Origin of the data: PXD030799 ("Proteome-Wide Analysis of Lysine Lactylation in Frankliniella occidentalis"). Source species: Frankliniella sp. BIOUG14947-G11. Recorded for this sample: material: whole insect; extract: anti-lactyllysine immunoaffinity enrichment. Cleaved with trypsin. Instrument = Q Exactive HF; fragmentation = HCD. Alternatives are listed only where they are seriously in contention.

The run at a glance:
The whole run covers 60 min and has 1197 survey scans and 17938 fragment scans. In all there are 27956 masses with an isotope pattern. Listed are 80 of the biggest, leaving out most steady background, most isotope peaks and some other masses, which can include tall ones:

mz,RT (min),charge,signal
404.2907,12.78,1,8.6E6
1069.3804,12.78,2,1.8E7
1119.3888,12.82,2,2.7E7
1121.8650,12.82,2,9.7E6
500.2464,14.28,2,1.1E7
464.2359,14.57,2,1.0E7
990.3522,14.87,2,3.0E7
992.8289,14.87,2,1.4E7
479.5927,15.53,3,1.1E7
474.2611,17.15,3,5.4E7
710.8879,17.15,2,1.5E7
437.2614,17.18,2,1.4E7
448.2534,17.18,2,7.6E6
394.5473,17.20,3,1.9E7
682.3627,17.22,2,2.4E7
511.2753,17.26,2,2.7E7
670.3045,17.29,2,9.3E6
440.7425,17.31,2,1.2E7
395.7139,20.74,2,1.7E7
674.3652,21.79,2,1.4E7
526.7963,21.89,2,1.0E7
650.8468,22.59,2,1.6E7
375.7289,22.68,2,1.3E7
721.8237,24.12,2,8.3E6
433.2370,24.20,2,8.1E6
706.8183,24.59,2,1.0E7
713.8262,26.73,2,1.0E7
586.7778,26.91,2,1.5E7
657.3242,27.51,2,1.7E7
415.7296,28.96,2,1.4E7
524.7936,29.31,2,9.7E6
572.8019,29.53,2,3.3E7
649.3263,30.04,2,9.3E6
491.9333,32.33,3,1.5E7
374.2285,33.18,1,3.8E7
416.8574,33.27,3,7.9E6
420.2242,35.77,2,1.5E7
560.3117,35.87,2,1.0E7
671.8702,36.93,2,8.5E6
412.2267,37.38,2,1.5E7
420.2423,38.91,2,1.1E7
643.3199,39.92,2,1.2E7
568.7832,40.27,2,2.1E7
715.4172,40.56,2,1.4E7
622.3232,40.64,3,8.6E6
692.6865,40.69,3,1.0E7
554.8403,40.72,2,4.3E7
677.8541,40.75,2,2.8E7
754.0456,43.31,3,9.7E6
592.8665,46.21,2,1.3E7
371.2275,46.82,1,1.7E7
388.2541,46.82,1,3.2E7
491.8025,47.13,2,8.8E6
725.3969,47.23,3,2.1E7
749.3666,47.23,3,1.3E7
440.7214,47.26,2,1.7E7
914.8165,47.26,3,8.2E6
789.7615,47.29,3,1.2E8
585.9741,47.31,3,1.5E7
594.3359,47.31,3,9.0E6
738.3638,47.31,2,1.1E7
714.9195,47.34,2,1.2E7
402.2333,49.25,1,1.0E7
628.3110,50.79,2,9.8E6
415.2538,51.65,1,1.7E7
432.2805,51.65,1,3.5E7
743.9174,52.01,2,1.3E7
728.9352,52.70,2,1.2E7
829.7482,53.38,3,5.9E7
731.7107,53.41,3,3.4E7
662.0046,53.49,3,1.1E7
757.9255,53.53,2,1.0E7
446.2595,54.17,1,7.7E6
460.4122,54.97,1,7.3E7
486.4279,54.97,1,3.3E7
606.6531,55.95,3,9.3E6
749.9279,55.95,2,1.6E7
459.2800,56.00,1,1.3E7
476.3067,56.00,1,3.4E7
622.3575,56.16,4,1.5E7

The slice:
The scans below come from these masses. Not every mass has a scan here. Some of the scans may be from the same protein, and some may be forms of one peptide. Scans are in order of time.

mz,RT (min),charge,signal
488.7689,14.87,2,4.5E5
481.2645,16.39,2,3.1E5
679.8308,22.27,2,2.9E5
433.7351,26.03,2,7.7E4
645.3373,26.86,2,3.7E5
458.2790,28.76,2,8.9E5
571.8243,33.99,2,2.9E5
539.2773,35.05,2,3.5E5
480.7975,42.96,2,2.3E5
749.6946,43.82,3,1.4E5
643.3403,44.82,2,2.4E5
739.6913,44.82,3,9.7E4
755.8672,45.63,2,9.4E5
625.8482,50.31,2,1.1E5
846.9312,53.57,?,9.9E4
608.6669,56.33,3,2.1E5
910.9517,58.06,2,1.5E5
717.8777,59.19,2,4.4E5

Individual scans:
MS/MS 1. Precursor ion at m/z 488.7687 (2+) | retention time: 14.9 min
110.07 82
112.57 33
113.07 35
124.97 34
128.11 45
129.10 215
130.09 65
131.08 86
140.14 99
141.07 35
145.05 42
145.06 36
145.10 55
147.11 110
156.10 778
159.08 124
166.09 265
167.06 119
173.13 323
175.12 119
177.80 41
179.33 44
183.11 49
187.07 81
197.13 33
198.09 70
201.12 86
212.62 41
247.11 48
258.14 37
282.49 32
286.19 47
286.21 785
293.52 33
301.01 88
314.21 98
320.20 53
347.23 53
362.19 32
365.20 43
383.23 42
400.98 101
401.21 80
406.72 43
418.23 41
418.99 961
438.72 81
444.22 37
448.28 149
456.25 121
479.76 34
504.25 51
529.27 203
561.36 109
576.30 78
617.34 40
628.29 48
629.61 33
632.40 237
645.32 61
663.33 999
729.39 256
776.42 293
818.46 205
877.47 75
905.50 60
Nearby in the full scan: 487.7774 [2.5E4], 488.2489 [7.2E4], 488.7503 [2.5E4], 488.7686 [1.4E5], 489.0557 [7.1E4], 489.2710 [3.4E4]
Candidate sequences:
1. ASGEAIK[+72.0211]TK [0.90]
Identified fragments: {"y1": 147.11, "y3": 448.28, "y4": 561.36, "y5": 632.40, "y7": 818.46, "y8": 905.50, "b2": 159.08, "b7": 729.39, "y1-H2O": 129.10, "y1-NH3": 130.09, "b2-H2O": 141.07, "b3-H2O": 198.09, "a2": 131.08, "precursor-H2O(2+)": 479.76}

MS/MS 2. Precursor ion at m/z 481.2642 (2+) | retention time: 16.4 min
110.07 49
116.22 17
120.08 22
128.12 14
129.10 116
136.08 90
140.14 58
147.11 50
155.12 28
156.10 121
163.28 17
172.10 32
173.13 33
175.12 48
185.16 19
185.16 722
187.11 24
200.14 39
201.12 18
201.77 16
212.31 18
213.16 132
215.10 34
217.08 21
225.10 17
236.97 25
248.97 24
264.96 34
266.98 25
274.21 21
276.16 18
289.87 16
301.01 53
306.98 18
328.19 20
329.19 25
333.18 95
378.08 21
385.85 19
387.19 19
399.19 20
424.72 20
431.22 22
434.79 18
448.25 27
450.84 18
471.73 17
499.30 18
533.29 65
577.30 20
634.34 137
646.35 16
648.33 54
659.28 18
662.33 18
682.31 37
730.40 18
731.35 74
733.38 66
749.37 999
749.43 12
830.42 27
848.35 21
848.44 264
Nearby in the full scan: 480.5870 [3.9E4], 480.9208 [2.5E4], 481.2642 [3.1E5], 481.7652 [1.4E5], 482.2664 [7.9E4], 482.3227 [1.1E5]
Candidate sequences:
1. LVDTK[+72.0211]GEK [0.90]
Identified fragments: {"y1": 147.11, "y2": 276.16, "y3": 333.18, "y4": 533.29, "y5": 634.34, "y6": 749.37, "y7": 848.44, "y7(2+)": 424.72, "b2": 213.16, "b3": 328.19, "y1-H2O": 129.10, "y6-H2O": 731.35, "y7-H2O": 830.42, "a2": 185.16, "internal VD-CO": 187.11, "internal VD": 215.10, "internal DT": 217.08, "internal K[+72.0211]GE": 387.19}

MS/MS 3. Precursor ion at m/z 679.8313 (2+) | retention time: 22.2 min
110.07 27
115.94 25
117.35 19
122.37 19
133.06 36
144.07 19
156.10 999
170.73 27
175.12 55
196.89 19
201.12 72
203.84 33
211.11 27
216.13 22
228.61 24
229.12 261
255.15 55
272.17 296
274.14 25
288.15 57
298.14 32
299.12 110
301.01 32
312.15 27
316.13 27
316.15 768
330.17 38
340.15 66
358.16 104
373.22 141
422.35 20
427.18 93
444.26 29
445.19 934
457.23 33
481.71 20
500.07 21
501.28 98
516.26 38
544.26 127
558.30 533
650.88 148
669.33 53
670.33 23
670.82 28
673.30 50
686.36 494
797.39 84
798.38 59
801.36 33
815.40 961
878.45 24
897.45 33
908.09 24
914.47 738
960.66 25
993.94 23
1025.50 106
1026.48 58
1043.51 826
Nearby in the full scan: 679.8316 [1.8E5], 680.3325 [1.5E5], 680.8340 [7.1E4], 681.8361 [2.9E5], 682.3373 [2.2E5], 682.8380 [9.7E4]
Candidate sequences:
1. DK[+72.0211]EVEQGGATPR [0.90]
Identified fragments: {"y1": 175.12, "y2": 272.17, "y3": 373.22, "y4": 444.26, "y5": 501.28, "y6": 558.30, "y7": 686.36, "y8": 815.40, "y9": 914.47, "y10": 1043.51, "b2": 316.15, "b3": 445.19, "b4": 544.26, "b5": 673.30, "b6": 801.36, "y2-NH3": 255.15, "y7-NH3": 669.33, "y8-H2O": 797.39, "y10-H2O": 1025.50, "y10-NH3": 1026.48, "b2-H2O": 298.14, "b2-NH3": 299.12, "b3-H2O": 427.18, "a2": 288.15, "a4": 516.26, "precursor-H2O(2+)": 670.82, "internal EV-CO": 201.12, "internal EV-H2O": 211.11, "internal EV": 229.12, "internal K[+72.0211]E-H2O": 312.15, "internal K[+72.0211]E": 330.17, "internal EVE-H2O": 340.15, "internal EVE": 358.16}

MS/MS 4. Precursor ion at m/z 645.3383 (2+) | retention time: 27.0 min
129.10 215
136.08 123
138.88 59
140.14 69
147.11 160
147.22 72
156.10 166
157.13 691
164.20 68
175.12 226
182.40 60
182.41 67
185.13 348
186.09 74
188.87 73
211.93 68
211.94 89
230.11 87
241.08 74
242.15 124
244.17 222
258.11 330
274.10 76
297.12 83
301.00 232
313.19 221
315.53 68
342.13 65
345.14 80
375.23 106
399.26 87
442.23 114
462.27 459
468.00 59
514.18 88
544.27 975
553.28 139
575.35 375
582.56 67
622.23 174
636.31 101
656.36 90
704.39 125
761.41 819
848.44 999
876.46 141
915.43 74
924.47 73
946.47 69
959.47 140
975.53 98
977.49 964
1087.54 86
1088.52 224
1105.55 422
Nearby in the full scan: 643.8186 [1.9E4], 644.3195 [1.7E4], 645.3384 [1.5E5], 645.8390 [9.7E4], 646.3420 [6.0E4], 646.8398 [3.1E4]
Candidate sequences:
1. ALQESGELSK[+72.0211]R [0.90]
Identified fragments: {"y1": 175.12, "y2": 375.23, "y3": 462.27, "y4": 575.35, "y5": 704.39, "y6": 761.41, "y7": 848.44, "y8": 977.49, "y9": 1105.55, "y9(2+)": 553.28, "b2": 185.13, "b3": 313.19, "b4": 442.23, "y8-H2O": 959.47, "y9-H2O": 1087.54, "y9-NH3": 1088.52, "y9-H2O(2+)": 544.27, "a2": 157.13, "internal QE-CO": 230.11, "internal LQ": 242.15, "internal QE": 258.11, "internal ESG": 274.10, "internal QES": 345.14}

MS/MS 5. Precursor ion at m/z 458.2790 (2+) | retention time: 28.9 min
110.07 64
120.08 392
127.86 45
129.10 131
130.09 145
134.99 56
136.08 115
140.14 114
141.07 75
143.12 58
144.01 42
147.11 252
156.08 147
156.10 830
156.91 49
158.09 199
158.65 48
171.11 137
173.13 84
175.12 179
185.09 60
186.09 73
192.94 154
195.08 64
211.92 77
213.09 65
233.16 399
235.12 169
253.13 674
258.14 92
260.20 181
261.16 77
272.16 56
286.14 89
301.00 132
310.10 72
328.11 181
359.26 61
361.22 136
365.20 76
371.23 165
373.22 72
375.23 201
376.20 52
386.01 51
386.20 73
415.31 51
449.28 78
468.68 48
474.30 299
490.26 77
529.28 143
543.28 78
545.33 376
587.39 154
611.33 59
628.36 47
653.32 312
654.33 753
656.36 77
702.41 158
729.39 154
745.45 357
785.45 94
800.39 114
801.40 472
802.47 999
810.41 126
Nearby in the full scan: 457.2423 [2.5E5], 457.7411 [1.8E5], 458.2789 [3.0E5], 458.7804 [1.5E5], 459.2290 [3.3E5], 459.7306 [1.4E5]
Candidate sequences:
1. LGK[+72.0211]GEVIK [0.90]
Identified fragments: {"y1": 147.11, "y2": 260.20, "y3": 359.26, "y5": 545.33, "y6": 745.45, "y6(2+)": 373.22, "y7": 802.47, "b2": 171.11, "b3": 371.23, "b6": 656.36, "y1-H2O": 129.10, "y1-NH3": 130.09, "y7-NH3": 785.45, "a2": 143.12, "a6": 628.36, "precursor-H2O(2+)": 449.28, "internal GEV": 286.14}

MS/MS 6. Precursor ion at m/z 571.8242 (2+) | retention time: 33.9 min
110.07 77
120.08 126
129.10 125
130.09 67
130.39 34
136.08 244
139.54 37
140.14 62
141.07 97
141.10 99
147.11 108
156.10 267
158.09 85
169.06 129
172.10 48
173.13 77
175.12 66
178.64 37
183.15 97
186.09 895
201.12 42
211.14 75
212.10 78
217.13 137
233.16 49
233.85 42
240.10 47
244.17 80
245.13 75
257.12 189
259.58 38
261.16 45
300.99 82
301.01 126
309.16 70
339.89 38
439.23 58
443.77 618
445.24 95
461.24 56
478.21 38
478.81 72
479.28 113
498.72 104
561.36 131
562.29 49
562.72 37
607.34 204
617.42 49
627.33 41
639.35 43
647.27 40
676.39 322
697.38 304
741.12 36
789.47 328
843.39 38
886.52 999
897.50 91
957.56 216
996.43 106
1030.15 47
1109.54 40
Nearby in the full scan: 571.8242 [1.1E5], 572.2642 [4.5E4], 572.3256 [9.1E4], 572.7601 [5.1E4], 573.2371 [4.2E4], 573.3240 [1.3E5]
Candidate sequences:
1. ANAPLDTK[+72.0211]LK [0.85]
Identified fragments: {"y1": 147.11, "y4": 561.36, "y5": 676.39, "y6": 789.47, "y7": 886.52, "y7(2+)": 443.77, "y8": 957.56, "y8(2+)": 479.28, "b2": 186.09, "b3": 257.12, "y1-H2O": 129.10, "y1-NH3": 130.09, "b2-NH3": 169.06, "b3-NH3": 240.10, "a2": 158.09, "internal PL-CO": 183.15, "internal PL": 211.14, "internal PLDTK[+72.0211]": 627.33}

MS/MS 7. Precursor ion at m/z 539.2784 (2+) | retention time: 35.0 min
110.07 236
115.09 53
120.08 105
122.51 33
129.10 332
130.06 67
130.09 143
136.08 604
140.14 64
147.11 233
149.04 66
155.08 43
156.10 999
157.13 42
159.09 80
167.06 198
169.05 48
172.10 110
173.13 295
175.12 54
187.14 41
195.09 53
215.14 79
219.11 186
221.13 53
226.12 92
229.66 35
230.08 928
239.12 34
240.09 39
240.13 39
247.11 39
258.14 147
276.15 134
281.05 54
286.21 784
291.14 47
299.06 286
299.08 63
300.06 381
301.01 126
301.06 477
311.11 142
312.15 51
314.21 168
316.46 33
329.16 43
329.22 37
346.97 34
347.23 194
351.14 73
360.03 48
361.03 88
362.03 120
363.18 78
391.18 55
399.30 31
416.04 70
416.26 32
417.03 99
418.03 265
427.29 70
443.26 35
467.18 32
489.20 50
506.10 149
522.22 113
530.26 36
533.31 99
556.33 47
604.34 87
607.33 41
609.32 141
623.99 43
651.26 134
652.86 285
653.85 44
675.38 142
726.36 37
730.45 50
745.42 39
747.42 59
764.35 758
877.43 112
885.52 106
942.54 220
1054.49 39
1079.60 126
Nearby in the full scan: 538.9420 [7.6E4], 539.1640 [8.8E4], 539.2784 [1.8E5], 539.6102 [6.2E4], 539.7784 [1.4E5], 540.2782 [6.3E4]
Candidate sequences:
1. K[+72.0211]ILEMDEK [0.90]
Identified fragments: {"y1": 147.11, "y2": 276.15, "y3": 391.18, "y4": 522.22, "y5": 651.26, "y6": 764.35, "y7": 877.43, "b2": 314.21, "b3": 427.29, "b4": 556.33, "y1-H2O": 129.10, "y1-NH3": 130.09, "y2-H2O": 258.14, "a1": 173.13, "a2": 286.21, "a3": 399.30, "internal LEMD": 489.20}

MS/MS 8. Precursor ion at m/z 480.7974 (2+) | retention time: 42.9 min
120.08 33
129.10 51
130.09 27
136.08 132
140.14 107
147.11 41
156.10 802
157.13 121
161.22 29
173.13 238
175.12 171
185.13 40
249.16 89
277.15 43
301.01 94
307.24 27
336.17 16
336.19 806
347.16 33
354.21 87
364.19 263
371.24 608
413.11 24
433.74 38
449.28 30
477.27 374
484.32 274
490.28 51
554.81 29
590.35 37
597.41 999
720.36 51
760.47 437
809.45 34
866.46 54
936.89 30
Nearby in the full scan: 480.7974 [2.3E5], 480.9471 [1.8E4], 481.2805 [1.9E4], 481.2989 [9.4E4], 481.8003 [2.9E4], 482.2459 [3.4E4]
Candidate sequences:
1. K[+72.0211]YLIPVR [0.90]
Identified fragments: {"y1": 175.12, "y3": 371.24, "y4": 484.32, "y5": 597.41, "y6": 760.47, "b2": 364.19, "b3": 477.27, "b4": 590.35, "y3-NH3": 354.21, "b2-NH3": 347.16, "a1": 173.13, "a2": 336.19, "a3": 449.28, "internal YL-CO": 249.16, "internal YL": 277.15, "imm Y": 136.08}

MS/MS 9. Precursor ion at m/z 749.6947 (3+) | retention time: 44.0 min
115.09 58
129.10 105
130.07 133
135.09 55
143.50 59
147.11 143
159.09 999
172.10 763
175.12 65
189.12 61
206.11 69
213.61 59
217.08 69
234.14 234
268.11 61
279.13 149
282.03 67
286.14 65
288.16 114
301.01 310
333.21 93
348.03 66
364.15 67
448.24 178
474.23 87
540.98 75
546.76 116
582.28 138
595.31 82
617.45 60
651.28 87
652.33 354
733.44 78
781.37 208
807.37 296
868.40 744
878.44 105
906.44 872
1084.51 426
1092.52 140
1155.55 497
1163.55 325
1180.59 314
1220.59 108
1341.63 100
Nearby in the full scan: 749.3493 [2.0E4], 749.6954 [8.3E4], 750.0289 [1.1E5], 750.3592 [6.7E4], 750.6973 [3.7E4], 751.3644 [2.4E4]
Candidate sequences:
1. AAIAGHDGNVWAK[+86.0368]SEGFDVSK isolated at M+2 [0.90]
Identified fragments: {"y1": 147.11, "y2": 234.14, "y3": 333.21, "y4": 448.24, "y5": 595.31, "y6": 652.33, "y7": 781.37, "y8": 868.40, "b9": 807.37, "b10": 906.44, "b11": 1092.52, "b11(2+)": 546.76, "b12": 1163.55, "b12(2+)": 582.28, "y1-H2O": 129.10, "a2": 115.09, "a10": 878.44, "internal SE": 217.08, "imm W": 159.09}

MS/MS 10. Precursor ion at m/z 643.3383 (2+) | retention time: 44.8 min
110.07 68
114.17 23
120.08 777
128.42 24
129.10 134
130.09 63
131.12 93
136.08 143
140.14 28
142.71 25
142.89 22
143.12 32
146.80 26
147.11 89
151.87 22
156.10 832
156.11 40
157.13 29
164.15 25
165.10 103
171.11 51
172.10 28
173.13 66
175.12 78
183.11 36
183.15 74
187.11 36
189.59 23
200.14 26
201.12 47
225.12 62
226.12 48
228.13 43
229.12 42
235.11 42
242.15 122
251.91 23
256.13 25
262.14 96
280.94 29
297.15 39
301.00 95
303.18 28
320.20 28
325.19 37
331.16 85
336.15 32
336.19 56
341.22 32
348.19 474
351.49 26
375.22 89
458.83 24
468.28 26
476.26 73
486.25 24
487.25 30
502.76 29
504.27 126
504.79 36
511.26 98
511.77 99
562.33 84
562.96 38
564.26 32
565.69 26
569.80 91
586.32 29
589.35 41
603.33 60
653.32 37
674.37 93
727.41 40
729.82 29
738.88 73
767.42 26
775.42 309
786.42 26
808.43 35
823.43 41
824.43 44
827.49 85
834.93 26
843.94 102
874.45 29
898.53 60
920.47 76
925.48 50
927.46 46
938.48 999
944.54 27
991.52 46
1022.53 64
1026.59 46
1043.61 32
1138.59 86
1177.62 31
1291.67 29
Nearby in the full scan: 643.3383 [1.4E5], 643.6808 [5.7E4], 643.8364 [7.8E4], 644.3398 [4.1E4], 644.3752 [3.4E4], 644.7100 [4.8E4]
Candidate sequences:
1. FK[+72.0211]YTAVELDK [0.90]
Identified fragments: {"y1": 147.11, "y2": 262.14, "y3": 375.22, "y4": 504.27, "y5": 603.33, "y6": 674.37, "y7": 775.42, "y8": 938.48, "y9": 1138.59, "y9(2+)": 569.80, "b2": 348.19, "y1-H2O": 129.10, "y1-NH3": 130.09, "y4-H2O": 486.25, "y8-H2O": 920.47, "b2-NH3": 331.16, "a2": 320.20, "internal AV-CO": 143.12, "internal AV": 171.11, "internal VE-CO": 201.12, "internal VE": 229.12, "internal YTA": 336.15, "imm F": 120.08, "imm Y": 136.08}

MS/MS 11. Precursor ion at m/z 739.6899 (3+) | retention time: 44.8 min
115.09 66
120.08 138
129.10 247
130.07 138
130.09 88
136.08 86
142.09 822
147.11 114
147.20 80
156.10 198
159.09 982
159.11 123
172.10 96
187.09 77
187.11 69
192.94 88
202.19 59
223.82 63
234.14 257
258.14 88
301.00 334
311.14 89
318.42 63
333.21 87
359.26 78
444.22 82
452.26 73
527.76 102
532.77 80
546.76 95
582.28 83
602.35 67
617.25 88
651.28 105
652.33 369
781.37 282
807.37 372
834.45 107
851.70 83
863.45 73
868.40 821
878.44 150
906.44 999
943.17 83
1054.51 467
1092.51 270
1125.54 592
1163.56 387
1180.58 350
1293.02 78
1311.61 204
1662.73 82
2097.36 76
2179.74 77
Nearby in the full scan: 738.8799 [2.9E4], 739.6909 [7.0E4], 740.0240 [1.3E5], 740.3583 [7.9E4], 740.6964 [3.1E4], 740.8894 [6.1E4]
Candidate sequences:
1. AAIAGHDGNVWAK[+58.0055]SEGFDVSK [0.75]
Identified fragments: {"y1": 147.11, "y2": 234.14, "y3": 333.21, "y6": 652.33, "y7": 781.37, "y8": 868.40, "y9": 1054.51, "y9(2+)": 527.76, "y10": 1125.54, "y11": 1311.61, "b9": 807.37, "b10": 906.44, "b11": 1092.51, "b11(2+)": 546.76, "b12": 1163.56, "b12(2+)": 582.28, "y1-H2O": 129.10, "y1-NH3": 130.09, "a2": 115.09, "a10": 878.44, "internal VS-CO": 159.11, "internal VS": 187.11, "internal AK[+58.0055]": 258.14, "internal WAK[+58.0055]": 444.22, "imm F": 120.08, "imm W": 159.09}

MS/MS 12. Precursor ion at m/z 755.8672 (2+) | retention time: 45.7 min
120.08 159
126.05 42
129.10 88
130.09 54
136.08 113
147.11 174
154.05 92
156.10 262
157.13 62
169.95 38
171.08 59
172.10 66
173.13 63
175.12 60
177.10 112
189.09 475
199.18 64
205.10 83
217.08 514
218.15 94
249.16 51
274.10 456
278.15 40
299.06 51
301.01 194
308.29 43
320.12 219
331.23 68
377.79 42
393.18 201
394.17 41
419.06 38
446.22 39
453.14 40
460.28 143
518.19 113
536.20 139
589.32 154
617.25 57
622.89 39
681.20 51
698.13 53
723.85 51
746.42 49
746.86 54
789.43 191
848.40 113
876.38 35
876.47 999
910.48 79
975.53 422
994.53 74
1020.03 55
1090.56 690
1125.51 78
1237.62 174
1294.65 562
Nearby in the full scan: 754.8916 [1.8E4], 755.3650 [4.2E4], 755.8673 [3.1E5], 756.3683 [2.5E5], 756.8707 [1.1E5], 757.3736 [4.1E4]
Candidate sequences:
1. SEGFDVSK[+72.0211]EELAK [0.90]
Identified fragments: {"y1": 147.11, "y2": 218.15, "y3": 331.23, "y4": 460.28, "y5": 589.32, "y6": 789.43, "y7": 876.47, "y8": 975.53, "y9": 1090.56, "y10": 1237.62, "y11": 1294.65, "b2": 217.08, "b3": 274.10, "b5": 536.20, "y1-H2O": 129.10, "y1-NH3": 130.09, "b5-H2O": 518.19, "b6-H2O": 617.25, "a2": 189.09, "precursor-H2O(2+)": 746.86, "internal GF-CO": 177.10, "internal GF": 205.10, "internal GFD": 320.12, "imm F": 120.08}

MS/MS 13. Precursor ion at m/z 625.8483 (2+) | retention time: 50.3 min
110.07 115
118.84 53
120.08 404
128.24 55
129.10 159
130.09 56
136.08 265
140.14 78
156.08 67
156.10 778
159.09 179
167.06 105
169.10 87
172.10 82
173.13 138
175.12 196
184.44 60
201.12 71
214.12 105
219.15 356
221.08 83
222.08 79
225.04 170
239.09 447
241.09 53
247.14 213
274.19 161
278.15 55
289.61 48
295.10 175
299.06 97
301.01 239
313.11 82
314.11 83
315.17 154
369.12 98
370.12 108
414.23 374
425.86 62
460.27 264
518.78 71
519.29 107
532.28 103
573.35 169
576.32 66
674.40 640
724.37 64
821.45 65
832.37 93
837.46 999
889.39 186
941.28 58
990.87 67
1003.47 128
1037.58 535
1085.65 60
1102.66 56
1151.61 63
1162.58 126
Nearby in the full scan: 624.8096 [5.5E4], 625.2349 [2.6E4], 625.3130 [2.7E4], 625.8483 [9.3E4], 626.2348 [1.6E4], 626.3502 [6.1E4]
Candidate sequences:
1. VNK[+72.0211]YTIWVR [0.90]
Identified fragments: {"y1": 175.12, "y2": 274.19, "y3": 460.27, "y4": 573.35, "y5": 674.40, "y6": 837.46, "y7": 1037.58, "y7(2+)": 519.29, "y8": 1151.61, "y8(2+)": 576.32, "b2": 214.12, "b3": 414.23, "internal NK[+72.0211]": 315.17, "imm Y": 136.08, "imm W": 159.09}

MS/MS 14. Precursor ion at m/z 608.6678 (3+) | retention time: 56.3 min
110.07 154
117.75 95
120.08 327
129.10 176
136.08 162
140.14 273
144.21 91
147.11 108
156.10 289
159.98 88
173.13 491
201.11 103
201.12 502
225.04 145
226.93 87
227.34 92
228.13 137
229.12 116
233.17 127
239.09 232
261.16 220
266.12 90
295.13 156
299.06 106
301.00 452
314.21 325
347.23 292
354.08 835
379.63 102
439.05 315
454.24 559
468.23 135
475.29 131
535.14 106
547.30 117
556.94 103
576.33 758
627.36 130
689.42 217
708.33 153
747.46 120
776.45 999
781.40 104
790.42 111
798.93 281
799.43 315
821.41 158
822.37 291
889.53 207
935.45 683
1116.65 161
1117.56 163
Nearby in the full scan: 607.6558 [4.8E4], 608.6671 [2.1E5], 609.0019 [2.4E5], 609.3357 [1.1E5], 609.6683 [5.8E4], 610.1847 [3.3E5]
Candidate sequences:
1. GGLDEVHNILSITQK[+72.0211]K [0.90]
Identified fragments: {"y1": 147.11, "y2": 347.23, "y3": 475.29, "y4": 576.33, "y5": 689.42, "y6": 776.45, "y7": 889.53, "y9": 1116.65, "y10(2+)": 627.36, "y13(2+)": 798.93, "b3": 228.13, "b7": 708.33, "b8": 822.37, "b9": 935.45, "b9(2+)": 468.23, "y1-H2O": 129.10, "y13-NH3(2+)": 790.42, "b11-H2O": 1117.56, "internal LS-CO": 173.13, "internal LS": 201.12, "internal LD": 229.12, "internal ILS": 314.21, "imm H": 110.07, "y13(2+) iso1": 799.43}

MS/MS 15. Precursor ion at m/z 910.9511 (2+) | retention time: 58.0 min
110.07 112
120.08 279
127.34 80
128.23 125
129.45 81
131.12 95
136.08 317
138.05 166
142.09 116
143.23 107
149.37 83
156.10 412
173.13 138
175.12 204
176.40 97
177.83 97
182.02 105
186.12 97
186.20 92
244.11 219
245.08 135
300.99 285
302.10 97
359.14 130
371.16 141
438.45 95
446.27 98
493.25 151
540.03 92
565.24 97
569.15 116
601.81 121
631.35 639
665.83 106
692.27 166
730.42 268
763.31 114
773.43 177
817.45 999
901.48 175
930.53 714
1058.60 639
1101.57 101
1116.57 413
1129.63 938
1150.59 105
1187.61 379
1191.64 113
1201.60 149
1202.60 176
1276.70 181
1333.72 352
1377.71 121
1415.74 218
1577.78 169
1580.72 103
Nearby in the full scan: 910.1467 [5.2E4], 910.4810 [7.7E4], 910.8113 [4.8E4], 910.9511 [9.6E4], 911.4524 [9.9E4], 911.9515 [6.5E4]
Candidate sequences:
1. GWDEGFAQLSVGQK[+72.0211]AR [0.90]
Identified fragments: {"y1": 175.12, "y3": 446.27, "y5": 631.35, "y6": 730.42, "y7": 817.45, "y8": 930.53, "y9": 1058.60, "y10": 1129.63, "y11": 1276.70, "y12": 1333.72, "y14": 1577.78, "b2": 244.11, "b3": 359.14, "b6": 692.27, "b7": 763.31, "internal DE": 245.08, "internal DEG": 302.10, "imm F": 120.08}

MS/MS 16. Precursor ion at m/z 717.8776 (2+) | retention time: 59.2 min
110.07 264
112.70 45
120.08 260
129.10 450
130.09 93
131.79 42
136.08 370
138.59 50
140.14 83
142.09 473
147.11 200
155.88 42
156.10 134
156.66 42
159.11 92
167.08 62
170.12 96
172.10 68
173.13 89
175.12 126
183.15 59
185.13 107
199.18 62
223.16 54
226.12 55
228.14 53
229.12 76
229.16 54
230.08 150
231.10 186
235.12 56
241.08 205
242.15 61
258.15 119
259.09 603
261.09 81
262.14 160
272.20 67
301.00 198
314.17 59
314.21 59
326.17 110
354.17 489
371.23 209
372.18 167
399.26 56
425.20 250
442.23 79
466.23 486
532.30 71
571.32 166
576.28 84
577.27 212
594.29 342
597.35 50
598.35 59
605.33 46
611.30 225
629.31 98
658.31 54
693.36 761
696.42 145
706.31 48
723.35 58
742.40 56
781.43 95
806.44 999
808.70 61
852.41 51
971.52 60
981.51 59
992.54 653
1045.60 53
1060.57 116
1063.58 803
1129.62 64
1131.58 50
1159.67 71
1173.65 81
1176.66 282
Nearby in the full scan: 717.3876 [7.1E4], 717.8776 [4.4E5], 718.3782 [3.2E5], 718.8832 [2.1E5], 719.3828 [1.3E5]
Candidate sequences:
1. EELAK[+58.0055]LVQGFDK [0.75]
Identified fragments: {"y1": 147.11, "y2": 262.14, "y4": 466.23, "y5": 594.29, "y6": 693.36, "y7": 806.44, "y8": 992.54, "y9": 1063.58, "y9(2+)": 532.30, "y10": 1176.66, "b2": 259.09, "b3": 372.18, "b5": 629.31, "b6": 742.40, "y1-H2O": 129.10, "y1-NH3": 130.09, "y5-H2O": 576.28, "y5-NH3": 577.27, "b2-H2O": 241.08, "b3-H2O": 354.17, "b4-H2O": 425.20, "b5-H2O": 611.30, "a2": 231.10, "internal LA": 185.13, "internal VQ": 228.14, "internal AK[+58.0055]": 258.15, "internal ELA": 314.17, "internal LAK[+58.0055]": 371.23, "internal K[+58.0055]LV": 399.26, "imm F": 120.08}

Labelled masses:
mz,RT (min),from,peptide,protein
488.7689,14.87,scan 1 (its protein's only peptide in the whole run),ASGEAIK[+72.0211]TK,"Adrenodoxin-like protein 2, mitochondrial (A0A6J1SN35) (rests on one peptide)"
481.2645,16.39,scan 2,LVDTK[+72.0211]GEK,Digestive cysteine proteinase 1 isoform X1 (A0A6J1TAC5)
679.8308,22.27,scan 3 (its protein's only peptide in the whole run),DK[+72.0211]EVEQGGATPR,YLP motif-containing protein 1 (A0A9C6X7E9) (rests on one peptide)
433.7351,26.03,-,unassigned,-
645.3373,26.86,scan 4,ALQESGELSK[+72.0211]R,"Glutaredoxin-2, mitochondrial (A0A6J1SMG2)"
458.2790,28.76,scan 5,LGK[+72.0211]GEVIK,peptidylprolyl isomerase (A0A6J1TKD1)
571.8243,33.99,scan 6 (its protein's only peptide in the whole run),ANAPLDTK[+72.0211]LK,Uncharacterized protein LOC113214206 (A0A6J1TEJ7) (rests on one peptide)
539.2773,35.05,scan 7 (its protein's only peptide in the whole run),K[+72.0211]ILEMDEK,COP9 signalosome complex subunit 3 (A0A6J1RXR8) (rests on one peptide)
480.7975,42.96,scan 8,K[+72.0211]YLIPVR,Digestive cysteine proteinase 1 isoform X1 (A0A6J1TAC5)
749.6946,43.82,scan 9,AAIAGHDGNVWAK[+86.0368]SEGFDVSK isolated at M+2,Profilin (A0A6J1SAS9)
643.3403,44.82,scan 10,FK[+72.0211]YTAVELDK,"Glutaredoxin-2, mitochondrial (A0A6J1SMG2)"
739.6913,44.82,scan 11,AAIAGHDGNVWAK[+58.0055]SEGFDVSK (uncertain),"Profilin (A0A6J1SAS9), if the peptide is right"
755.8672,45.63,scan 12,SEGFDVSK[+72.0211]EELAK,Profilin (A0A6J1SAS9)
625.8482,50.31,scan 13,VNK[+72.0211]YTIWVR,Digestive cysteine proteinase 1 isoform X1 (A0A6J1TAC5)
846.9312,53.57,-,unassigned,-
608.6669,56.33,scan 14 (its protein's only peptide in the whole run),GGLDEVHNILSITQK[+72.0211]K,Uncharacterized protein LOC113206881 (A0A6J1SD26) (rests on one peptide)
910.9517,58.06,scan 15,GWDEGFAQLSVGQK[+72.0211]AR,peptidylprolyl isomerase (A0A6J1TKD1)
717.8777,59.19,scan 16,EELAK[+58.0055]LVQGFDK (uncertain),"Profilin (A0A6J1SAS9), if the peptide is right"

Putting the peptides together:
- Scans 2, 8 and 13: 3 peptides of Digestive cysteine proteinase 1 isoform X1 (LOC113212999, A0A6J1TAC5, Frankliniella occidentalis). These scans cover residues 148-164 and 173-179 of its 557 residues.
- Scans 4 and 10: 2 peptides of Glutaredoxin-2, mitochondrial (LOC113209275, A0A6J1SMG2, Frankliniella occidentalis). These scans cover residues 61-70 and 108-118 of its 122 residues.
- Scans 5 and 15: 2 peptides of peptidylprolyl isomerase (LOC113218036, A0A6J1TKD1, Frankliniella occidentalis). These scans cover residues 51-74 of its 109 residues.
- Scans 9 and 12: 2 peptides of Profilin (LOC113204741, A0A6J1SAS9, Frankliniella occidentalis). These scans cover residues 20-45 of its 126 residues. Scans 11 and 16 may belong here too.